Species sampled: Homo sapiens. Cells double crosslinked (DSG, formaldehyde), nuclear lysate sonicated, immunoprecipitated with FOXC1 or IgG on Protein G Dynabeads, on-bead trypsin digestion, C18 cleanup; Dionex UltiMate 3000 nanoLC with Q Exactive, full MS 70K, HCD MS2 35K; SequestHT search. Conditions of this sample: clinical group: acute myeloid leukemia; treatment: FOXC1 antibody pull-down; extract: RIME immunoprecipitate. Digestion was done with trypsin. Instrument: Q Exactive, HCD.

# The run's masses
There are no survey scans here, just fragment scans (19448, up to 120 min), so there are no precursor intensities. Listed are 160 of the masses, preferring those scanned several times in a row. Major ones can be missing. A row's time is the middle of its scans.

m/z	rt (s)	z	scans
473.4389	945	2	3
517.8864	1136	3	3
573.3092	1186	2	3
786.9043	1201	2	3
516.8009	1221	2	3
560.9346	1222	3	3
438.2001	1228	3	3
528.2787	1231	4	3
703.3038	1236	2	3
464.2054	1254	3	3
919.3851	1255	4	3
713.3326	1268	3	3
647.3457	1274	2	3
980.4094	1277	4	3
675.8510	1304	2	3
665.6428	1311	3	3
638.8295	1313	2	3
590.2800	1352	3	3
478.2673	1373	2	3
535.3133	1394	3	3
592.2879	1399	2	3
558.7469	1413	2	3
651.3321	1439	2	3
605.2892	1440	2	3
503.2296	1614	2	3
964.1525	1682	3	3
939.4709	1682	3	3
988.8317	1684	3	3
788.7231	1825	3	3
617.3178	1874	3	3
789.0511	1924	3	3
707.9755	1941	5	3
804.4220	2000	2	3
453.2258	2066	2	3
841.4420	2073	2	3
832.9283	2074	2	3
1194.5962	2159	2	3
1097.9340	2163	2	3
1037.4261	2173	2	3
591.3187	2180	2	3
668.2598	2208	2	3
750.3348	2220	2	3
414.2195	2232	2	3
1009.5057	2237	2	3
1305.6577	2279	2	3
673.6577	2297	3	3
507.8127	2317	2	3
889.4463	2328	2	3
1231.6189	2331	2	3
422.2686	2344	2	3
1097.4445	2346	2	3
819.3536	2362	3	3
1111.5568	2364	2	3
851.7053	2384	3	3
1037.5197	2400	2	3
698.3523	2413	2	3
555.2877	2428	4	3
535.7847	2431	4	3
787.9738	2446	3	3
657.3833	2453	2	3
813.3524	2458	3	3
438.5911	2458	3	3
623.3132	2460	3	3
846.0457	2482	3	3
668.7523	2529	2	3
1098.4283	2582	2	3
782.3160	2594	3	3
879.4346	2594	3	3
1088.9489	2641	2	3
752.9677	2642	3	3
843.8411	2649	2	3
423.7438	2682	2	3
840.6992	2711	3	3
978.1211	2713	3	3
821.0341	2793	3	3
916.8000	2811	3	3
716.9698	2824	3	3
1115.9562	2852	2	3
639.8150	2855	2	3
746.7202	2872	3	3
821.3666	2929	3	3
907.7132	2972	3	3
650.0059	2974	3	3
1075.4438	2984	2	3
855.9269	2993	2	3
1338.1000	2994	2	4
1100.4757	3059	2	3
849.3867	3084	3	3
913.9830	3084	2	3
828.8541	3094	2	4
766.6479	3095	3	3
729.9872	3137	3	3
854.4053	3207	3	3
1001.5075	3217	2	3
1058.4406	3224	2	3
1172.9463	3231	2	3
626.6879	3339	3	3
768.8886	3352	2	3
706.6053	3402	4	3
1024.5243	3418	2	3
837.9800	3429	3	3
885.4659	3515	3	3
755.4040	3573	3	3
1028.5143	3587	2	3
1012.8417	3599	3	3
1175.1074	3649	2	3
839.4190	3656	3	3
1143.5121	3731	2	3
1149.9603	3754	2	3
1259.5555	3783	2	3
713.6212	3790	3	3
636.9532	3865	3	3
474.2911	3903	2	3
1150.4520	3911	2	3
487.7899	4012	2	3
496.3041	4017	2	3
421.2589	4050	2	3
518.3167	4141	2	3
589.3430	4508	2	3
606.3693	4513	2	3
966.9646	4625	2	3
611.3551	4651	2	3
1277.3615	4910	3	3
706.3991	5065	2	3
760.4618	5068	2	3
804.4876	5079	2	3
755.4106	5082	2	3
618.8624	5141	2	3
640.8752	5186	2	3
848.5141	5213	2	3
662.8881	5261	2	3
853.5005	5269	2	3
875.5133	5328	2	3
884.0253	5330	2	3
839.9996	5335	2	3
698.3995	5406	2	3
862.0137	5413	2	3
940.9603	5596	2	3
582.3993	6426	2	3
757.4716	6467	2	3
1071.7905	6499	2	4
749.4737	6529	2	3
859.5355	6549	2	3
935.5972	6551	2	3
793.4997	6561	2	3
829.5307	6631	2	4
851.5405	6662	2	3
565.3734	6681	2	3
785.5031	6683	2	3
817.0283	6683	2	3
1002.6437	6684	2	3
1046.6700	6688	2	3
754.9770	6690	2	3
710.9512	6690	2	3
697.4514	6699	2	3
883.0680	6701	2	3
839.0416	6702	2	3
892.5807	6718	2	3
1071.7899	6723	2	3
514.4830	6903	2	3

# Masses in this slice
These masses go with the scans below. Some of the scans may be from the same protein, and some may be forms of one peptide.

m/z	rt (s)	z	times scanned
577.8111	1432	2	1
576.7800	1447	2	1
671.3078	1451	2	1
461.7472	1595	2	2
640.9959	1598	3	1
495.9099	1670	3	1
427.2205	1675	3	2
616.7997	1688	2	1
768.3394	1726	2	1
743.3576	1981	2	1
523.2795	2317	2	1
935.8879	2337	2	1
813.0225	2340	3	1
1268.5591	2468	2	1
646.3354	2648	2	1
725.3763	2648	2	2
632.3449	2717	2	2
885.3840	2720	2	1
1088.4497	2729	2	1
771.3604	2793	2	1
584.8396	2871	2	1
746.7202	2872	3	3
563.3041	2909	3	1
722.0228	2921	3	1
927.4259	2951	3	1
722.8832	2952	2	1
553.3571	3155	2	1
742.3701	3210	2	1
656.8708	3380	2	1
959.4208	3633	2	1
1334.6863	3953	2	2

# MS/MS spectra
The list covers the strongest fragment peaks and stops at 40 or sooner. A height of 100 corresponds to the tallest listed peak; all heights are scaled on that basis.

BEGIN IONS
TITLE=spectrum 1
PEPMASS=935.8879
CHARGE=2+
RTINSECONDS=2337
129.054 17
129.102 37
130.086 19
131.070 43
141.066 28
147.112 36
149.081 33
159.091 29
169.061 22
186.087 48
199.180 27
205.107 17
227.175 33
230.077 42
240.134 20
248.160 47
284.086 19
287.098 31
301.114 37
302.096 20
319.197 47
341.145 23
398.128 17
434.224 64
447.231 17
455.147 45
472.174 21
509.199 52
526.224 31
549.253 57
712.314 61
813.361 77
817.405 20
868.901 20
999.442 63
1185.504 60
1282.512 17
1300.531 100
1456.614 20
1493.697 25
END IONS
Top hit: ANDNGVDGEWTYDDATK [0.99]
Interpreted peaks:
m/z 147.112: y1
m/z 248.160: y2
m/z 319.197: y3
m/z 434.224: y4
m/z 549.253: y5
m/z 712.314: y6
m/z 813.361: y7
m/z 999.442: y8
m/z 1185.504: y10
m/z 1300.531: y11
m/z 1456.614: y13
m/z 186.087: b2
m/z 301.114: b3
m/z 472.174: b5
m/z 129.102: y1-H2O
m/z 130.086: y1-NH3
m/z 1282.512: y11-H2O
m/z 169.061: b2-NH3
m/z 284.086: b3-NH3
m/z 398.128: b4-NH3
m/z 455.147: b5-NH3
m/z 230.077: internal ND
m/z 287.098: internal DNG
m/z 302.096: internal DGE
m/z 159.091: imm. W

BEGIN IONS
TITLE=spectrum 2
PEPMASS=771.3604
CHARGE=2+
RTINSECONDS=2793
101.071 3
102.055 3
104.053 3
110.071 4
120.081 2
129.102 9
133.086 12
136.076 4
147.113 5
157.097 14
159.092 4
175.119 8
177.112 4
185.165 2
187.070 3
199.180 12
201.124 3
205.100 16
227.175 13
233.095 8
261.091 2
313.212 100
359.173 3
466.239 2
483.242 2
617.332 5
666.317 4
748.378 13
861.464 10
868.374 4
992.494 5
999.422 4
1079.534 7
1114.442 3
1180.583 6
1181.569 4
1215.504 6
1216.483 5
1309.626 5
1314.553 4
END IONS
Top hit: TMETSMIMSNIQR [0.99]
Interpreted peaks:
m/z 175.119: y1
m/z 617.332: y5
m/z 748.378: y6
m/z 861.464: y7
m/z 992.494: y8
m/z 1079.534: y9
m/z 1180.583: y10
m/z 1309.626: y11
m/z 233.095: b2
m/z 205.100: a2
m/z 101.071: imm. Q
m/z 102.055: imm. E
m/z 104.053: imm. M

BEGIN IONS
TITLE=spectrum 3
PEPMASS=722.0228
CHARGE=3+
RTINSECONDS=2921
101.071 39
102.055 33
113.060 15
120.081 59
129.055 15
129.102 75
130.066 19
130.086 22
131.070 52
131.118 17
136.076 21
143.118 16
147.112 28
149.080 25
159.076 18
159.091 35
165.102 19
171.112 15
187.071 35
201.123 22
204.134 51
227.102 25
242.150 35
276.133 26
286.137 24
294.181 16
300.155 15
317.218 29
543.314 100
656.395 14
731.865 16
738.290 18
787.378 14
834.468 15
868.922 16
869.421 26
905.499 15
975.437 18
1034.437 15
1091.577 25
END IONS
Top hit: ADLQFQNSSEMEKIPEIGK [0.90]
Interpreted peaks:
m/z 147.112: y1
m/z 204.134: y2
m/z 317.218: y3
m/z 543.314: y5
m/z 656.395: y6
m/z 868.922: y15²⁺
m/z 187.071: b2
m/z 300.155: b3
m/z 129.102: y1-H2O
m/z 130.086: y1-NH3
m/z 159.076: a2
m/z 101.071: imm. Q
m/z 102.055: imm. E
m/z 120.081: imm. F
m/z 869.421: y15²⁺ isotope

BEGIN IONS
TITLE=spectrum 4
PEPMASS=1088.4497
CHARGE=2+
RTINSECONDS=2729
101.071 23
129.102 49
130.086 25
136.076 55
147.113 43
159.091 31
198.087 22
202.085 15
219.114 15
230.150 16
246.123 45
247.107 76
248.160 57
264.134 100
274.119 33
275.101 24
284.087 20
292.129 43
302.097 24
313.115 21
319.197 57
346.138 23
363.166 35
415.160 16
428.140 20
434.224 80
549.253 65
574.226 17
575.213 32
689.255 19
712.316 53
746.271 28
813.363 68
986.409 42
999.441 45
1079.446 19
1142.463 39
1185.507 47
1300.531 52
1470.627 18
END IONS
Top hit: none found

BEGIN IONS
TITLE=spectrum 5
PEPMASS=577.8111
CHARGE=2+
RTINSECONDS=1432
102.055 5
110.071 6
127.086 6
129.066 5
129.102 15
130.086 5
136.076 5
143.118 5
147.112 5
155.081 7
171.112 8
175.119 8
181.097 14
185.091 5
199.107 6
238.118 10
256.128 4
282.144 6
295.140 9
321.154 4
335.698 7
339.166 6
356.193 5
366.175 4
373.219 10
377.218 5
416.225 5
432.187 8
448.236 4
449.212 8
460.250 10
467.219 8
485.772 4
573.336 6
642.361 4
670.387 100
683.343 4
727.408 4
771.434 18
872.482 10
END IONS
Top hit: AGGPTTPLSPTR [0.99]
Interpreted peaks:
m/z 175.119: y1
m/z 373.219: y3
m/z 460.250: y4
m/z 573.336: y5
m/z 670.387: y6
m/z 335.698: y6²⁺
m/z 771.434: y7
m/z 872.482: y8
m/z 129.066: b2
m/z 356.193: y3-NH3
m/z 377.218: y7-H2O²⁺
m/z 366.175: b5-H2O
m/z 127.086: internal GP-CO
m/z 155.081: internal GP
m/z 171.112: internal PT-CO
m/z 181.097: internal PT-H2O
m/z 185.091: internal SP
m/z 199.107: internal PT
m/z 238.118: internal GPT-H2O
m/z 256.128: internal GPT

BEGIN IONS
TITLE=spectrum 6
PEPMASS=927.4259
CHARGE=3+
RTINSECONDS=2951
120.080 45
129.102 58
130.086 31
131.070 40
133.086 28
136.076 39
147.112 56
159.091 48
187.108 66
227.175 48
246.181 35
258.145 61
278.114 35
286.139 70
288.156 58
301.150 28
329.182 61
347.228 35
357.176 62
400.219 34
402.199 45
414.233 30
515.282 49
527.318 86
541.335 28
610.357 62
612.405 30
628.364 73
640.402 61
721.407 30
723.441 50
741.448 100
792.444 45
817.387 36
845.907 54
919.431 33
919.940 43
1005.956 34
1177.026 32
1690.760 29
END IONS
Top hit: N(deam)GLAAGTGQGDFGPNSDGSFHASSSLTVK [0.85]
Interpreted peaks:
m/z 147.112: y1
m/z 246.181: y2
m/z 347.228: y3
m/z 721.407: y7
m/z 792.444: y8
m/z 817.387: y16²⁺
m/z 845.907: y17²⁺
m/z 919.431: y18²⁺
m/z 1177.026: y24²⁺
m/z 286.139: b3
m/z 357.176: b4
m/z 129.102: y1-H2O
m/z 130.086: y1-NH3
m/z 258.145: a3
m/z 329.182: a4
m/z 288.156: internal SSL
m/z 301.150: internal AAGT
m/z 120.080: imm. F
m/z 919.940: y18²⁺ isotope

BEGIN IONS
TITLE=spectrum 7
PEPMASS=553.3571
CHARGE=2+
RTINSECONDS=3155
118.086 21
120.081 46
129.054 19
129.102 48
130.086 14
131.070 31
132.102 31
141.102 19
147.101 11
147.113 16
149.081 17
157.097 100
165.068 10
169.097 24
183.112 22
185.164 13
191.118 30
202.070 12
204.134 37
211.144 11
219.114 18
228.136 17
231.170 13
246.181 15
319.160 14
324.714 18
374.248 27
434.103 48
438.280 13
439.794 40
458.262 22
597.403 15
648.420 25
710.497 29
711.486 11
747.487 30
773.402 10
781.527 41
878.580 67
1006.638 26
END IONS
Top hit: VGAPALRPLVI [0.99]
Interpreted peaks:
m/z 132.102: y1
m/z 231.170: y2
m/z 597.403: y5
m/z 710.497: y6
m/z 781.527: y7
m/z 878.580: y8
m/z 439.794: y8²⁺
m/z 1006.638: y10
m/z 157.097: b2
m/z 228.136: b3
m/z 438.280: b9²⁺
m/z 129.102: a2
m/z 141.102: internal AP-CO
m/z 169.097: internal AP
m/z 211.144: internal PL
m/z 648.420: internal PALRPL

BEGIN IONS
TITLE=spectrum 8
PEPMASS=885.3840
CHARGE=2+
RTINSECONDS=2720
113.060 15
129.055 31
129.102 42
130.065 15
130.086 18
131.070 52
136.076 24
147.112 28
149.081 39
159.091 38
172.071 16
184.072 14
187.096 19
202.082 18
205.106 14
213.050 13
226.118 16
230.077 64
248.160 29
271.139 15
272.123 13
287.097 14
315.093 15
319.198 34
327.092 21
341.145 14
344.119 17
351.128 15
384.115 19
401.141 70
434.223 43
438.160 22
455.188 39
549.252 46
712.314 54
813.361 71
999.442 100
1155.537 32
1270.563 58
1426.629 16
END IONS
Top hit: NDNGVDGVWTYDDATK [0.99]
Interpreted peaks:
m/z 147.112: y1
m/z 248.160: y2
m/z 319.198: y3
m/z 434.223: y4
m/z 549.252: y5
m/z 712.314: y6
m/z 813.361: y7
m/z 999.442: y8
m/z 1155.537: y10
m/z 1270.563: y11
m/z 230.077: b2
m/z 344.119: b3
m/z 401.141: b4
m/z 129.102: y1-H2O
m/z 130.086: y1-NH3
m/z 213.050: b2-NH3
m/z 327.092: b3-NH3
m/z 384.115: b4-NH3
m/z 202.082: a2
m/z 172.071: internal NG
m/z 271.139: internal NGV
m/z 272.123: internal GVD
m/z 287.097: internal DNG
m/z 136.076: imm. Y
m/z 159.091: imm. W

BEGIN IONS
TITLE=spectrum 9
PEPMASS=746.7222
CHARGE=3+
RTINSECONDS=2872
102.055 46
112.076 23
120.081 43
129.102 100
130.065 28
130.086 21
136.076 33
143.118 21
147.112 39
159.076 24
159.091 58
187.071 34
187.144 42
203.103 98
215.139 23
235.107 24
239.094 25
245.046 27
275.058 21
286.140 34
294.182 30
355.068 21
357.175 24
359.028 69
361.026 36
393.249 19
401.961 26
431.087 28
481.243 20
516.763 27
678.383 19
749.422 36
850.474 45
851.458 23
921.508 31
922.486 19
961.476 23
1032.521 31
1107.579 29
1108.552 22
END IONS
Top hit: TLKGETTTEAVDAATAEK(fo)VFK [0.90]
Interpreted peaks:
m/z 147.112: y1
m/z 294.182: y2
m/z 393.249: y3
m/z 678.383: y5
m/z 749.422: y6
m/z 850.474: y7
m/z 921.508: y8
m/z 1107.579: y10
m/z 215.139: b2
m/z 961.476: b9
m/z 481.243: b9²⁺
m/z 1032.521: b10
m/z 516.763: b10²⁺
m/z 129.102: y1-H2O
m/z 130.086: y1-NH3
m/z 187.144: a2
m/z 286.140: internal AVD
m/z 357.175: internal AEK(fo)
m/z 102.055: imm. E
m/z 120.081: imm. F

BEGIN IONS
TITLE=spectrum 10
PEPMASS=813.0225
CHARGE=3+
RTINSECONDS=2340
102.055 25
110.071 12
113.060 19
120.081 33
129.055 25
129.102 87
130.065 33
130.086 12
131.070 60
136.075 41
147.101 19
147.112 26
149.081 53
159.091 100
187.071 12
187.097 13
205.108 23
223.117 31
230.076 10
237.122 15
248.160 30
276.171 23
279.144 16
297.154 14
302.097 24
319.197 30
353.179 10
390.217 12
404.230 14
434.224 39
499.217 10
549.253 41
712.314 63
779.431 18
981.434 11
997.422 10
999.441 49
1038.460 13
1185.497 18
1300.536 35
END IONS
Relative to scan 1, this peptide measures about 566.28 Da heavier. The peaks in common include scan 1's y2, y3, y4, y5, y6, y8, y10 and y11. Shifted by that mass: scan 1's b5 to 1038.460 (b9 here).
Top hit: FKQYANDNGVDGEWTYDDATK [0.99]
Interpreted peaks:
m/z 147.112: y1
m/z 248.160: y2
m/z 319.197: y3
m/z 434.224: y4
m/z 549.253: y5
m/z 712.314: y6
m/z 999.441: y8
m/z 1185.497: y10
m/z 1300.536: y11
m/z 276.171: b2
m/z 404.230: b3
m/z 981.434: b8
m/z 1038.460: b9
m/z 129.102: y1-H2O
m/z 130.086: y1-NH3
m/z 187.071: internal GE
m/z 230.076: internal ND
m/z 302.097: internal DGE
m/z 102.055: imm. E
m/z 120.081: imm. F
m/z 136.075: imm. Y
m/z 159.091: imm. W

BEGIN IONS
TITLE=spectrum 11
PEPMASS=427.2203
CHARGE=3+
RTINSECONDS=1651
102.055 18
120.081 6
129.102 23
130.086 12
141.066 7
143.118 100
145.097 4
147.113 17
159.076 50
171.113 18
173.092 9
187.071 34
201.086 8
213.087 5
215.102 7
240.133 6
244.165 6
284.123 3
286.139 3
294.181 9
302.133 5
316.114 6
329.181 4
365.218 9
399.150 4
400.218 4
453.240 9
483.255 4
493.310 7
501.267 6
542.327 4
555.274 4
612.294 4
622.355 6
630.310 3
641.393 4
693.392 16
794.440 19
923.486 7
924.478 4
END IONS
Top hit: AVDAETAEKAFK [0.99]
Interpreted peaks:
m/z 147.113: y1
m/z 294.181: y2
m/z 365.218: y3
m/z 493.310: y4
m/z 622.355: y5
m/z 693.392: y6
m/z 794.440: y7
m/z 923.486: y8
m/z 555.274: y10²⁺
m/z 171.113: b2
m/z 286.139: b3
m/z 129.102: y1-H2O
m/z 130.086: y1-NH3
m/z 453.240: y8-H2O²⁺
m/z 143.118: a2
m/z 145.097: internal TA-CO
m/z 159.076: internal DA-CO
m/z 173.092: internal TA
m/z 187.071: internal DA
m/z 201.086: internal AE
m/z 215.102: internal VD
m/z 284.123: internal AET-H2O
m/z 302.133: internal AET
m/z 316.114: internal DAE
m/z 329.181: internal AEK
m/z 400.218: internal AEKA
m/z 102.055: imm. E
m/z 120.081: imm. F

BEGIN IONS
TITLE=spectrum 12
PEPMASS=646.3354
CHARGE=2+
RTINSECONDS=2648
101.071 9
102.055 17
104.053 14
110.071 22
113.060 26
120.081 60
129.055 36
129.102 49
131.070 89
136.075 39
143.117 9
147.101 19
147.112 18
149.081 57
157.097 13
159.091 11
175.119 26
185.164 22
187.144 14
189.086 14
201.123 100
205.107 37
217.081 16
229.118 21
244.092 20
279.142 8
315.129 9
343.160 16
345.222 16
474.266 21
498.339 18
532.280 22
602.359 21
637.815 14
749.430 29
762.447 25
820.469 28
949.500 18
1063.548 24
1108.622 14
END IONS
Top hit: DINEAFKELGR [0.99]
Interpreted peaks:
m/z 175.119: y1
m/z 345.222: y3
m/z 474.266: y4
m/z 602.359: y5
m/z 749.430: y6
m/z 820.469: y7
m/z 949.500: y8
m/z 1063.548: y9
m/z 532.280: y9²⁺
m/z 229.118: b2
m/z 343.160: b3
m/z 201.123: a2
m/z 637.815: prec-NH3²⁺
m/z 315.129: internal NEA
m/z 102.055: imm. E
m/z 120.081: imm. F

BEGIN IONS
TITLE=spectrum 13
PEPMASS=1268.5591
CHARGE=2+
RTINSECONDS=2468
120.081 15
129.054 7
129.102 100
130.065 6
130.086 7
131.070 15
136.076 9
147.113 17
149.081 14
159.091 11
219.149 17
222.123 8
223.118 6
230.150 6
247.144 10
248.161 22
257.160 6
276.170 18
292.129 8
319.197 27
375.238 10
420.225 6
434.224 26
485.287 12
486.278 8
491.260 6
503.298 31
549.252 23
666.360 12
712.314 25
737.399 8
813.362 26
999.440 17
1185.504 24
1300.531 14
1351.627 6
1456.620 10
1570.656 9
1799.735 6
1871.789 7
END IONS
Compared with scan 10, this peptide measures about 99.06 Da heavier. Recurring here: that scan's y2, y3, y4, y5, y6, y8, y10 and y11. Moved by the same mass: scan 10's b2 to 375.238 (b3 here), b3 to 503.298 (b4 here).
Top hit: VFKQYANDNGVDGEWTYDDATK [0.99]
Interpreted peaks:
m/z 147.113: y1
m/z 248.161: y2
m/z 319.197: y3
m/z 434.224: y4
m/z 549.252: y5
m/z 712.314: y6
m/z 813.362: y7
m/z 999.440: y8
m/z 1185.504: y10
m/z 1300.531: y11
m/z 1456.620: y13
m/z 1570.656: y14
m/z 1799.735: y16
m/z 247.144: b2
m/z 375.238: b3
m/z 503.298: b4
m/z 666.360: b5
m/z 737.399: b6
m/z 1351.627: b12
m/z 129.102: y1-H2O
m/z 130.086: y1-NH3
m/z 230.150: y2-H2O
m/z 485.287: b4-H2O
m/z 219.149: a2
m/z 257.160: internal KQ
m/z 276.170: internal FK
m/z 292.129: internal QY
m/z 420.225: internal KQY
m/z 491.260: internal KQYA
m/z 120.081: imm. F
m/z 136.076: imm. Y
m/z 159.091: imm. W

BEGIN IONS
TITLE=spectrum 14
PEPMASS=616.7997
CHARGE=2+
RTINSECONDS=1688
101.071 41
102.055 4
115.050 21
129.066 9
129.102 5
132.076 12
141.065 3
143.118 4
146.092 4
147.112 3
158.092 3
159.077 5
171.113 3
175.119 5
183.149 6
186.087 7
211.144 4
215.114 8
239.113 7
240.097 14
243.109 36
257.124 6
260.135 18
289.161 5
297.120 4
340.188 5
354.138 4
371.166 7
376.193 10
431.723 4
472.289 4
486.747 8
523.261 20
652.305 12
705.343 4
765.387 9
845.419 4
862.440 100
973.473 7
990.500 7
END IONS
Top hit: GGQQPLEFSGGR [0.90]
Interpreted peaks:
m/z 175.119: y1
m/z 289.161: y3
m/z 376.193: y4
m/z 523.261: y5
m/z 652.305: y6
m/z 765.387: y7
m/z 862.440: y8
m/z 431.723: y8²⁺
m/z 990.500: y9
m/z 115.050: b2
m/z 243.109: b3
m/z 371.166: b4
m/z 158.092: y1-NH3
m/z 845.419: y8-NH3
m/z 973.473: y9-NH3
m/z 486.747: y9-H2O²⁺
m/z 354.138: b4-NH3
m/z 215.114: a3
m/z 183.149: internal PL-CO
m/z 186.087: internal GQ
m/z 211.144: internal PL
m/z 257.124: internal QQ
m/z 340.188: internal PLE
m/z 101.071: imm. Q
m/z 102.055: imm. E

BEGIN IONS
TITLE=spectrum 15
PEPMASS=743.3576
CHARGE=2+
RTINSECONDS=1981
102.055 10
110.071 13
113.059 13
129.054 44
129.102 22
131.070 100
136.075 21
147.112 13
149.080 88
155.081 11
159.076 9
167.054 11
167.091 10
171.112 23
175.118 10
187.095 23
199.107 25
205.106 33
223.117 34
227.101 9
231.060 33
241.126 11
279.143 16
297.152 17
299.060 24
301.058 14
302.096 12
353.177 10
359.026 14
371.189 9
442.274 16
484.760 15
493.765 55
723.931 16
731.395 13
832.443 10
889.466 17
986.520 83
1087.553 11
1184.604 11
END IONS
Top hit: N(deam)DAPTPGTSTTPGLR [0.98]
Interpreted peaks:
m/z 175.118: y1
m/z 442.274: y4
m/z 731.395: y7
m/z 832.443: y8
m/z 889.466: y9
m/z 986.520: y10
m/z 493.765: y10²⁺
m/z 1087.553: y11
m/z 1184.604: y12
m/z 231.060: b2
m/z 302.096: b3
m/z 484.760: y10-H2O²⁺
m/z 353.177: internal PTPG

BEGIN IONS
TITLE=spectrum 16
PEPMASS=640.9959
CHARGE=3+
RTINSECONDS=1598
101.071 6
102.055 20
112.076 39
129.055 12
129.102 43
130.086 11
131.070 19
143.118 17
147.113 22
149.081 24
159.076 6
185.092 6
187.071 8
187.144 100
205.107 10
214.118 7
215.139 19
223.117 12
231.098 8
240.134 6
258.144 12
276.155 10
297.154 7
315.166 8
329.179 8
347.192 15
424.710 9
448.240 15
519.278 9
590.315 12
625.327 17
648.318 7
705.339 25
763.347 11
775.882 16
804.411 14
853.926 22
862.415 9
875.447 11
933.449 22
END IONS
Top hit: TLK(fo)GETTTKAVDAETAEK [0.80]
Interpreted peaks:
m/z 147.113: y1
m/z 276.155: y2
m/z 347.192: y3
m/z 448.240: y4
m/z 648.318: y6
m/z 763.347: y7
m/z 862.415: y8
m/z 933.449: y9
m/z 775.882: y15²⁺
m/z 853.926: y16²⁺
m/z 215.139: b2
m/z 129.102: y1-H2O
m/z 130.086: y1-NH3
m/z 258.144: y2-H2O
m/z 329.179: y3-H2O
m/z 187.144: a2
m/z 159.076: internal GE-CO
m/z 187.071: internal GE
m/z 214.118: internal K(fo)G
m/z 231.098: internal ET
m/z 102.055: imm. E

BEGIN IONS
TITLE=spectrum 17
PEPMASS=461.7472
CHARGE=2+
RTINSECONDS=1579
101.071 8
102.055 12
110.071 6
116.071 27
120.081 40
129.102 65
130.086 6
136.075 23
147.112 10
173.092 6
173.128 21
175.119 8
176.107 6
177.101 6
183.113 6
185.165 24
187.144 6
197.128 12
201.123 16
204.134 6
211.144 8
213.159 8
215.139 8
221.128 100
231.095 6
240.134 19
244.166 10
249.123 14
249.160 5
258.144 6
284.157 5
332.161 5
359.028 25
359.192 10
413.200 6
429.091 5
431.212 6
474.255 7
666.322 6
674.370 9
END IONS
Top hit: TFTVTEKP [0.95]
Interpreted peaks:
m/z 116.071: y1
m/z 244.166: y2
m/z 474.255: y4
m/z 674.370: y6
m/z 249.123: b2
m/z 332.161: b3-H2O
m/z 221.128: a2
m/z 359.192: internal TEK
m/z 431.212: internal TVTE
m/z 102.055: imm. E
m/z 120.081: imm. F

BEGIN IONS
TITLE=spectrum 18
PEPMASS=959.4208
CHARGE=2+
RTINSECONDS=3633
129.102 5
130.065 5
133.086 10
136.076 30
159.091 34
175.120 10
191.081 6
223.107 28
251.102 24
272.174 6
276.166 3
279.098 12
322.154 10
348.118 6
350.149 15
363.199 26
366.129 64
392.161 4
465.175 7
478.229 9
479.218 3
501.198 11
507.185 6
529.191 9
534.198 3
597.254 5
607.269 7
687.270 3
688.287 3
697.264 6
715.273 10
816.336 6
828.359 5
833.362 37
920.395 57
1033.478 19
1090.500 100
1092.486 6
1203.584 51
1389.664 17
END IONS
Top hit: SYDYWLGLSPEEDSTR [0.90]
Interpreted peaks:
m/z 175.120: y1
m/z 276.166: y2
m/z 363.199: y3
m/z 478.229: y4
m/z 607.269: y5
m/z 833.362: y7
m/z 920.395: y8
m/z 1033.478: y9
m/z 1090.500: y10
m/z 1203.584: y11
m/z 1389.664: y12
m/z 251.102: b2
m/z 366.129: b3
m/z 529.191: b4
m/z 715.273: b5
m/z 828.359: b6
m/z 816.336: y7-NH3
m/z 348.118: b3-H2O
m/z 697.264: b5-H2O
m/z 223.107: a2
m/z 501.198: a4
m/z 279.098: internal YD
m/z 322.154: internal YW-CO
m/z 350.149: internal YW
m/z 465.175: internal DYW
m/z 136.076: imm. Y
m/z 159.091: imm. W

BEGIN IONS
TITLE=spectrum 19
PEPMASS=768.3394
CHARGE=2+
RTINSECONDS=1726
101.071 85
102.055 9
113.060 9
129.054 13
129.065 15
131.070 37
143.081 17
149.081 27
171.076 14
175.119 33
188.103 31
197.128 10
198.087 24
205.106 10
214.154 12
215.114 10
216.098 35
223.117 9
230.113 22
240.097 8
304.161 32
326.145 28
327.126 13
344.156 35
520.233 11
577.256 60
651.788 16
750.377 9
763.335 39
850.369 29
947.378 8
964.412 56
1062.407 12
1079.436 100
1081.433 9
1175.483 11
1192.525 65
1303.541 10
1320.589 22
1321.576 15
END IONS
Top hit: NTQIDNSWGSEER [0.99]
Interpreted peaks:
m/z 175.119: y1
m/z 304.161: y2
m/z 520.233: y4
m/z 577.256: y5
m/z 763.335: y6
m/z 850.369: y7
m/z 964.412: y8
m/z 1079.436: y9
m/z 1192.525: y10
m/z 1320.589: y11
m/z 216.098: b2
m/z 344.156: b3
m/z 947.378: y8-NH3
m/z 1062.407: y9-NH3
m/z 1175.483: y10-NH3
m/z 1303.541: y11-NH3
m/z 651.788: y11-H2O²⁺
m/z 198.087: b2-H2O
m/z 326.145: b3-H2O
m/z 327.126: b3-NH3
m/z 188.103: a2
m/z 230.113: internal TQ
m/z 101.071: imm. Q
m/z 102.055: imm. E

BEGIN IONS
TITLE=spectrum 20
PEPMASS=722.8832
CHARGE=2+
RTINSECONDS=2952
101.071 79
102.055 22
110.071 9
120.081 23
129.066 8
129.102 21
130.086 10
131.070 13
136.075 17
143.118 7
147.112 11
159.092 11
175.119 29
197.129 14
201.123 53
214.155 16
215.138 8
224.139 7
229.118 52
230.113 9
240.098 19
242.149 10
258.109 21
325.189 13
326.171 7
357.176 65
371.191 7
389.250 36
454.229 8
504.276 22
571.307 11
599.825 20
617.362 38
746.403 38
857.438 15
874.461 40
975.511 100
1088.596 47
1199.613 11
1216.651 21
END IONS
Top hit: VEQLTQELDTLR [0.99]
Interpreted peaks:
m/z 175.119: y1
m/z 389.250: y3
m/z 504.276: y4
m/z 617.362: y5
m/z 746.403: y6
m/z 874.461: y7
m/z 975.511: y8
m/z 1088.596: y9
m/z 1216.651: y10
m/z 229.118: b2
m/z 357.176: b3
m/z 571.307: b5
m/z 857.438: y7-NH3
m/z 599.825: y10-H2O²⁺
m/z 201.123: a2
m/z 197.129: internal LT-H2O
m/z 214.155: internal QL-CO
m/z 215.138: internal LT
m/z 230.113: internal TQ
m/z 240.098: internal EQ-H2O
m/z 242.149: internal QL
m/z 258.109: internal EQ
m/z 371.191: internal EQL
m/z 101.071: imm. Q
m/z 102.055: imm. E

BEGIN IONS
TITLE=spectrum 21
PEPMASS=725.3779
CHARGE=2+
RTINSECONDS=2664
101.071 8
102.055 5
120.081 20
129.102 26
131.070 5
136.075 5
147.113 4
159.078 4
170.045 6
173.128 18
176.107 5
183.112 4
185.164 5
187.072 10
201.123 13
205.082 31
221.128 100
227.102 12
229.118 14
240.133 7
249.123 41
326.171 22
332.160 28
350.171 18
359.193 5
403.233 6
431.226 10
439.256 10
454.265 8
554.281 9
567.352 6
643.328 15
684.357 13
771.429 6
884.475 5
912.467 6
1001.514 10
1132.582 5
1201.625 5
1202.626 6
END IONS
Relative to scan 17, this peptide measures about 527.26 Da heavier. Shared peaks include that scan's b2. Shifted by that mass: that scan's y1 to 643.328 (y6 here), y2 to 771.429 (y7 here), y4 to 1001.514 (y9 here), y6 to 1201.625 (y11 here).
Top hit: TFTVTEKPEVIDA [0.99]
Interpreted peaks:
m/z 205.082: y2
m/z 643.328: y6
m/z 771.429: y7
m/z 1001.514: y9
m/z 1201.625: y11
m/z 249.123: b2
m/z 350.171: b3
m/z 1132.582: b10
m/z 187.072: y2-H2O
m/z 332.160: b3-H2O
m/z 431.226: b4-H2O
m/z 221.128: a2
m/z 173.128: internal TV-CO
m/z 183.112: internal TV-H2O
m/z 201.123: internal TV
m/z 227.102: internal PE
m/z 229.118: internal EV
m/z 326.171: internal PEV
m/z 359.193: internal TEK
m/z 439.256: internal PEVI
m/z 454.265: internal KPEV
m/z 554.281: internal PEVID
m/z 102.055: imm. E
m/z 120.081: imm. F
m/z 1202.626: y11 isotope

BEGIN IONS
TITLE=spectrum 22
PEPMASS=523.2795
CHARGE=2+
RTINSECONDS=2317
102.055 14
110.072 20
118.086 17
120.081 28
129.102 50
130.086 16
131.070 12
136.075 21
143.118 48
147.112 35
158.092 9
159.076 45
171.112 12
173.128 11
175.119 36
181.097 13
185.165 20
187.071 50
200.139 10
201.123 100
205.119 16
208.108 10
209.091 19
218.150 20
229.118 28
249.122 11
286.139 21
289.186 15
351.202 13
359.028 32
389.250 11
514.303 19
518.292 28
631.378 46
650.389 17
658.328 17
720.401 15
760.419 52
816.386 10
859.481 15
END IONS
Top hit: DAVEIETLR [0.99]
Interpreted peaks:
m/z 175.119: y1
m/z 389.250: y3
m/z 518.292: y4
m/z 631.378: y5
m/z 760.419: y6
m/z 859.481: y7
m/z 187.071: b2
m/z 286.139: b3
m/z 158.092: y1-NH3
m/z 159.076: a2
m/z 102.055: imm. E

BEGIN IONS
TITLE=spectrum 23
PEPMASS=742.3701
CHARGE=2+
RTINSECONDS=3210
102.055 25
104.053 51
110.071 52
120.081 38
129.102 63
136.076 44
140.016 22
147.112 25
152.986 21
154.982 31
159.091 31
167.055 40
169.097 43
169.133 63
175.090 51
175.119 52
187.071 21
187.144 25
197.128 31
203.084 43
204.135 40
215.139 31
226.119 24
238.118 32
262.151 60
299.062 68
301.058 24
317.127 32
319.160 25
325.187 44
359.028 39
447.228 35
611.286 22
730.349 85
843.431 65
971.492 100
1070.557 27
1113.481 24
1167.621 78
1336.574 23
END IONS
Top hit: MANPVQLGSTYFR [0.99]
Interpreted peaks:
m/z 175.119: y1
m/z 730.349: y6
m/z 843.431: y7
m/z 971.492: y8
m/z 1070.557: y9
m/z 1167.621: y10
m/z 203.084: b2
m/z 317.127: b3
m/z 175.090: a2
m/z 169.133: internal PV-CO
m/z 197.128: internal PV
m/z 325.187: internal PVQ
m/z 104.053: imm. M
m/z 120.081: imm. F
m/z 136.076: imm. Y

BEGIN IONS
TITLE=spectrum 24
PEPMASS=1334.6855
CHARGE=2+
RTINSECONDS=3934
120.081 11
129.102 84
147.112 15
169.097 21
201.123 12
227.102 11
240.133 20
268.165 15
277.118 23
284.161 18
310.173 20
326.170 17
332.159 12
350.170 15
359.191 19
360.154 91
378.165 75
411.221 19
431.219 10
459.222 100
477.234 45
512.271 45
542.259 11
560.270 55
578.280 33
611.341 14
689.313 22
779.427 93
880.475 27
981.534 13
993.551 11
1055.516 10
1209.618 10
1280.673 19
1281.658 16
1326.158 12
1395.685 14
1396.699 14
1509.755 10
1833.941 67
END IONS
Top hit: (fo)-TFTVTEKPEVIDASELTPAVTTYK [0.90]
Interpreted peaks:
m/z 147.112: y1
m/z 310.173: y2
m/z 411.221: y3
m/z 512.271: y4
m/z 611.341: y5
m/z 779.427: y7
m/z 880.475: y8
m/z 993.551: y9
m/z 1209.618: y11
m/z 1280.673: y12
m/z 1395.685: y13
m/z 1833.941: y17
m/z 981.534: y18²⁺
m/z 277.118: b2
m/z 378.165: b3
m/z 477.234: b4
m/z 578.280: b5
m/z 129.102: y1-H2O
m/z 360.154: b3-H2O
m/z 459.222: b4-H2O
m/z 560.270: b5-H2O
m/z 689.313: b6-H2O
m/z 350.170: a3
m/z 1326.158: prec-NH3²⁺
m/z 169.097: internal PA
m/z 201.123: internal TV
m/z 227.102: internal PE
m/z 268.165: internal PAV
m/z 326.170: internal PEV
m/z 359.191: internal TEK
m/z 120.081: imm. F
m/z 1396.699: y13 isotope

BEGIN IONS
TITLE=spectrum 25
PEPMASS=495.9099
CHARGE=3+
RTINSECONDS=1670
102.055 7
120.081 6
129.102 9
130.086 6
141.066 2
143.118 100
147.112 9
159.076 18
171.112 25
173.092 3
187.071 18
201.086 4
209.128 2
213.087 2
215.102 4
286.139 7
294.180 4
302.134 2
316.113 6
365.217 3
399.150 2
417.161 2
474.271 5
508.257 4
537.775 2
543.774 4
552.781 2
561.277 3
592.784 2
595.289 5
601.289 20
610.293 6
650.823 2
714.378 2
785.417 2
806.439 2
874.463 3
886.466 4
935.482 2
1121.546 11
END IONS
Top hit: ETGEALLPQEENR [0.85]
Interpreted peaks:
m/z 417.161: b4
m/z 601.289: b6
m/z 714.378: b7
m/z 213.087: b2-H2O
m/z 399.150: b4-H2O
m/z 102.055: a1

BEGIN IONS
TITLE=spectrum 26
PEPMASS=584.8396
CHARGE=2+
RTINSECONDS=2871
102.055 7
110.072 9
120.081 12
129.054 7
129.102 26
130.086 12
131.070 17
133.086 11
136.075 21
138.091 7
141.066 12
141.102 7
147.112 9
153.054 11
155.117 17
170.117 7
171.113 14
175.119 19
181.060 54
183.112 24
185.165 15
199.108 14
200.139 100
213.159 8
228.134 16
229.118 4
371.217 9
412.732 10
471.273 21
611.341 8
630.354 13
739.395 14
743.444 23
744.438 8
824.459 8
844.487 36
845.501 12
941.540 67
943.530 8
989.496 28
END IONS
Top hit: NLPTINRLEV [0.80]
Interpreted peaks:
m/z 630.354: y5
m/z 743.444: y6
m/z 844.487: y7
m/z 941.540: y8
m/z 471.273: y8²⁺
m/z 228.134: b2
m/z 229.118: y2-H2O
m/z 200.139: a2
m/z 102.055: imm. E

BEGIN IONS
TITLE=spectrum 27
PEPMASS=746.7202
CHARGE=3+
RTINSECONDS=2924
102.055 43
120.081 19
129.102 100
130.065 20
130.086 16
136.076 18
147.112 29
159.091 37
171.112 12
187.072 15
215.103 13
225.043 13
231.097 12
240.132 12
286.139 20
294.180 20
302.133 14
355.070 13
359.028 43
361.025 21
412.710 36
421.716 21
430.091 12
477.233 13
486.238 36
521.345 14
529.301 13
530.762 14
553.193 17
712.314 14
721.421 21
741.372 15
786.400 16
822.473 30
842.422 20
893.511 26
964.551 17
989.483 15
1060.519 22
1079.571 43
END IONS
Top hit: TLKGET(fo)TTEAVDAATAEKVFK [0.30] / TLKGETT(fo)TEAVDAATAEKVFK [0.30] / TLKGETTT(fo)EAVDAATAEKVFK [0.15]
Interpreted peaks, taking the likeliest candidate:
m/z 147.112: y1
m/z 294.180: y2
m/z 521.345: y4
m/z 721.421: y6
m/z 822.473: y7
m/z 893.511: y8
m/z 964.551: y9
m/z 1079.571: y10
m/z 529.301: b5
m/z 989.483: b9
m/z 1060.519: b10
m/z 530.762: b10²⁺
m/z 129.102: y1-H2O
m/z 130.086: y1-NH3
m/z 741.372: b7-H2O
m/z 842.422: b8-H2O
m/z 421.716: b8-H2O²⁺
m/z 486.238: b9-H2O²⁺
m/z 171.112: internal AV
m/z 187.072: internal GE
m/z 215.103: internal VD
m/z 231.097: internal T(fo)T
m/z 286.139: internal AVD
m/z 302.133: internal TEA
m/z 102.055: imm. E
m/z 120.081: imm. F

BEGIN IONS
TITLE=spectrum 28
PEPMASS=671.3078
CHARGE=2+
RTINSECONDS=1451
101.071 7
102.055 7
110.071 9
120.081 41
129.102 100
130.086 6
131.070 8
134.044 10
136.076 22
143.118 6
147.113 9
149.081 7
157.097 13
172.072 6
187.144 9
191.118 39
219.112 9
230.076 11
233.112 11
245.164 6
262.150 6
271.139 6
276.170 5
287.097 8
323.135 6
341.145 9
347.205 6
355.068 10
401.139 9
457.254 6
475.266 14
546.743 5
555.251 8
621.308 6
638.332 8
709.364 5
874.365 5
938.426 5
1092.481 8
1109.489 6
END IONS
Top hit: AFKQYANDNGVD [0.99]
Interpreted peaks:
m/z 134.044: y1
m/z 233.112: y2
m/z 219.112: b2
m/z 347.205: b3
m/z 475.266: b4
m/z 638.332: b5
m/z 709.364: b6
m/z 938.426: b8
m/z 1109.489: b10
m/z 555.251: b10²⁺
m/z 457.254: b4-H2O
m/z 621.308: b5-NH3
m/z 1092.481: b10-NH3
m/z 546.743: b10-NH3²⁺
m/z 191.118: a2
m/z 129.102: internal GV-CO
m/z 157.097: internal GV
m/z 172.072: internal NG
m/z 230.076: internal ND
m/z 271.139: internal NGV
m/z 276.170: internal FK
m/z 287.097: internal DNG
m/z 401.139: internal NDNG
m/z 101.071: imm. Q
m/z 120.081: imm. F
m/z 136.076: imm. Y

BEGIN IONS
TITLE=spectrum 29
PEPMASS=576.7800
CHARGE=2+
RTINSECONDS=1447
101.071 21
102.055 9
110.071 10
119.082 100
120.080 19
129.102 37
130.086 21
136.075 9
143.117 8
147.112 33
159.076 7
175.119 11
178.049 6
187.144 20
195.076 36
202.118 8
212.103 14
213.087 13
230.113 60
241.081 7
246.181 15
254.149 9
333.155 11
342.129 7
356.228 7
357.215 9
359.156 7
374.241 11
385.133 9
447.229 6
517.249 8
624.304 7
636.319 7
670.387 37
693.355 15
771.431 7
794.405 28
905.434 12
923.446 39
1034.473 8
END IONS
Top hit: TQETDGFQVK [0.99]
Interpreted peaks:
m/z 147.112: y1
m/z 246.181: y2
m/z 374.241: y3
m/z 693.355: y6
m/z 794.405: y7
m/z 923.446: y8
m/z 230.113: b2
m/z 359.156: b3
m/z 129.102: y1-H2O
m/z 130.086: y1-NH3
m/z 356.228: y3-H2O
m/z 357.215: y3-NH3
m/z 905.434: y8-H2O
m/z 1034.473: y9-NH3
m/z 517.249: y9-H2O²⁺
m/z 212.103: b2-H2O
m/z 213.087: b2-NH3
m/z 342.129: b3-NH3
m/z 202.118: a2
m/z 333.155: internal GFQ
m/z 101.071: imm. Q
m/z 102.055: imm. E
m/z 120.080: imm. F

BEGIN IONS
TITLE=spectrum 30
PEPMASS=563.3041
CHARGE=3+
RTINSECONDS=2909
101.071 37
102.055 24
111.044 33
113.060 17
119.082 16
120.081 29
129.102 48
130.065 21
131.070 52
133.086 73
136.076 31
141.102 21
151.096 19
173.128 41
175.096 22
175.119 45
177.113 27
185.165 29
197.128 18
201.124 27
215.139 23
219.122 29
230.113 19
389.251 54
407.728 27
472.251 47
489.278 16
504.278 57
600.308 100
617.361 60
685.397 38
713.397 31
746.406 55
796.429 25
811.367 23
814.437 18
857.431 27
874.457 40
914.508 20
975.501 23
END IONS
Relative to scan 20, the neutral mass is about 243.14 Da heavier. Shared peaks include that scan's y1, y3, y4, y5, y6, y7 and y8. Moved by the same mass: that scan's b2 to 472.251 (b4 here), b3 to 600.308 (b5 here), b5 to 814.437 (b7 here).
Top hit: SRVEQLTQELDTLR [0.99]
Interpreted peaks:
m/z 175.119: y1
m/z 389.251: y3
m/z 504.278: y4
m/z 617.361: y5
m/z 746.406: y6
m/z 874.457: y7
m/z 975.501: y8
m/z 472.251: b4
m/z 600.308: b5
m/z 713.397: b6
m/z 814.437: b7
m/z 407.728: b7²⁺
m/z 857.431: y7-NH3
m/z 796.429: b7-H2O
m/z 685.397: a6
m/z 197.128: internal LT-H2O
m/z 215.139: internal LT
m/z 230.113: internal TQ
m/z 101.071: imm. Q
m/z 102.055: imm. E

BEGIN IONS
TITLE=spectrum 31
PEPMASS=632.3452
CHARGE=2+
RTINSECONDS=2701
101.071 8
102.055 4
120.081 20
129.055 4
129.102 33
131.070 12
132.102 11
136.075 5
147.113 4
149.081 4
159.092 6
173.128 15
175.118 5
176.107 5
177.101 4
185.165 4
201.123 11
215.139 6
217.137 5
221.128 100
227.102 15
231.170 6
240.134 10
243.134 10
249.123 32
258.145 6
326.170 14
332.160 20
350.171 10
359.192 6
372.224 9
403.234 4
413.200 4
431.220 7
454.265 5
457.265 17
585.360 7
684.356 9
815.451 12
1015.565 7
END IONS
Relative to scan 21, the neutral mass is about 186.07 Da lighter. Recurring here: scan 21's b2 and b3. Moved by the same mass: scan 21's y6 to 457.265 (y4 here), y7 to 585.360 (y5 here), y9 to 815.451 (y7 here), y11 to 1015.565 (y9 here).
Top hit: TFTVTEKPEVI [0.99]
Interpreted peaks:
m/z 132.102: y1
m/z 231.170: y2
m/z 457.265: y4
m/z 585.360: y5
m/z 815.451: y7
m/z 1015.565: y9
m/z 249.123: b2
m/z 350.171: b3
m/z 332.160: b3-H2O
m/z 221.128: a2
m/z 173.128: internal TV-CO
m/z 201.123: internal TV
m/z 227.102: internal PE
m/z 240.134: internal EK-H2O
m/z 258.145: internal EK
m/z 326.170: internal PEV
m/z 359.192: internal TEK
m/z 454.265: internal KPEV
m/z 102.055: imm. E
m/z 120.081: imm. F

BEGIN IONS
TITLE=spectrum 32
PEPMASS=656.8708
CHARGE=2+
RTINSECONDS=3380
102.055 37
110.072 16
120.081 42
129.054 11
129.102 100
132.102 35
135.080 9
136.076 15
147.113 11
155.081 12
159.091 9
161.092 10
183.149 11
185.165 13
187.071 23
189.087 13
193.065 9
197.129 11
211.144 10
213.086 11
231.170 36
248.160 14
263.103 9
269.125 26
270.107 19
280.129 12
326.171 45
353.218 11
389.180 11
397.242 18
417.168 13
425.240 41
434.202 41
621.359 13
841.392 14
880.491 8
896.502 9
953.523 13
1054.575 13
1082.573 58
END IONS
Top hit: KLPIDVTEGEVI [0.85]
Interpreted peaks:
m/z 132.102: y1
m/z 231.170: y2
m/z 896.502: b8
m/z 953.523: b9
m/z 1082.573: b10
m/z 1054.575: a10
m/z 102.055: imm. E

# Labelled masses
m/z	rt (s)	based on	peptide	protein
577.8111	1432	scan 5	AGGPTTPLSPTR	LMNB1
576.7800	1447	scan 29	TQETDGFQVK	SMARCD2 (or a close relative)
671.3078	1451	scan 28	AFKQYANDNGVD	spg of Streptococcus sp., a contaminant
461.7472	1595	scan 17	TFTVTEKP	spg of Streptococcus sp., a contaminant
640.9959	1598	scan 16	TLK(fo)GETTTKAVDAETAEK (uncertain)	spg of Streptococcus sp., a contaminant, if the peptide is right
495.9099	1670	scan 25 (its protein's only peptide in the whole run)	ETGEALLPQEENR	KAT6B (rests on one peptide)
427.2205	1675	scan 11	AVDAETAEKAFK	spg of Streptococcus sp., a contaminant
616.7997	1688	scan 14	GGQQPLEFSGGR	CEBPE
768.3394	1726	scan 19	NTQIDNSWGSEER	LGALS9
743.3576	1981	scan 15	N(deam)DAPTPGTSTTPGLR	TLE3
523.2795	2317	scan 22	DAVEIETLR	GTF2I
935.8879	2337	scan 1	ANDNGVDGEWTYDDATK	spg of Streptococcus sp., a contaminant
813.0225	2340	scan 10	FKQYANDNGVDGEWTYDDATK	spg of Streptococcus sp., a contaminant
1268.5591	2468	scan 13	VFKQYANDNGVDGEWTYDDATK	spg of Streptococcus sp., a contaminant
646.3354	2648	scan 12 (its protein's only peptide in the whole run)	DINEAFKELGR	TCF12 (or a close relative) (rests on one peptide)
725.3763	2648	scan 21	TFTVTEKPEVIDA	spg of Streptococcus sp., a contaminant
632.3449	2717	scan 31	TFTVTEKPEVI	spg of Streptococcus sp., a contaminant
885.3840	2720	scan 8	NDNGVDGVWTYDDATK	spg of Streptococcus sp., a contaminant
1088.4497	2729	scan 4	no label	-
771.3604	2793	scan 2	TMETSMIMSNIQR	FKBP15
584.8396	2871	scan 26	NLPTINRLEV (uncertain)	LGALS9, if the peptide is right
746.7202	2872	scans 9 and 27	TLKGETTTEAVDAATAEK(fo)VFK	spg of Streptococcus sp., a contaminant
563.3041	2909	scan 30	SRVEQLTQELDTLR	CEBPE
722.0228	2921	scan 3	ADLQFQNSSEMEKIPEIGK	CLEC12A
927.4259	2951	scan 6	N(deam)GLAAGTGQGDFGPNSDGSFHASSSLTVK	FCGRT
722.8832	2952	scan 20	VEQLTQELDTLR	CEBPE
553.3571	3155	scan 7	VGAPALRPLVI	CEBPA
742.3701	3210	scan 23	MANPVQLGSTYFR	CLEC12A
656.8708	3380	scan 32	KLPIDVTEGEVI	PTBP1
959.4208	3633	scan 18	SYDYWLGLSPEEDSTR	CLEC12A
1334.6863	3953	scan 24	(fo)-TFTVTEKPEVIDASELTPAVTTYK	spg of Streptococcus sp., a contaminant

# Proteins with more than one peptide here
- Scans 1, 8, 9, 10, 11, 13, 17, 21, 24, 28 and 31: 11 peptides of Immunoglobulin G-binding protein G (spg, P06654, Streptococcus sp.), a common contaminant. These scans cover residues 237-300 and 316-346 of its 448 residues. Scans 16 and 27 may belong here too.
- Scans 3, 18 and 23: 3 peptides of C-type lectin domain family 12 member A (CLEC12A, Q5QGZ9). These scans cover residues 8-26, 186-201 and 251-263 of its 265 residues.
- Scans 14, 20 and 30: 3 peptides of CCAAT/enhancer-binding protein epsilon (CEBPE, Q15744). These scans cover residues 13-24 and 248-261 of its 281 residues.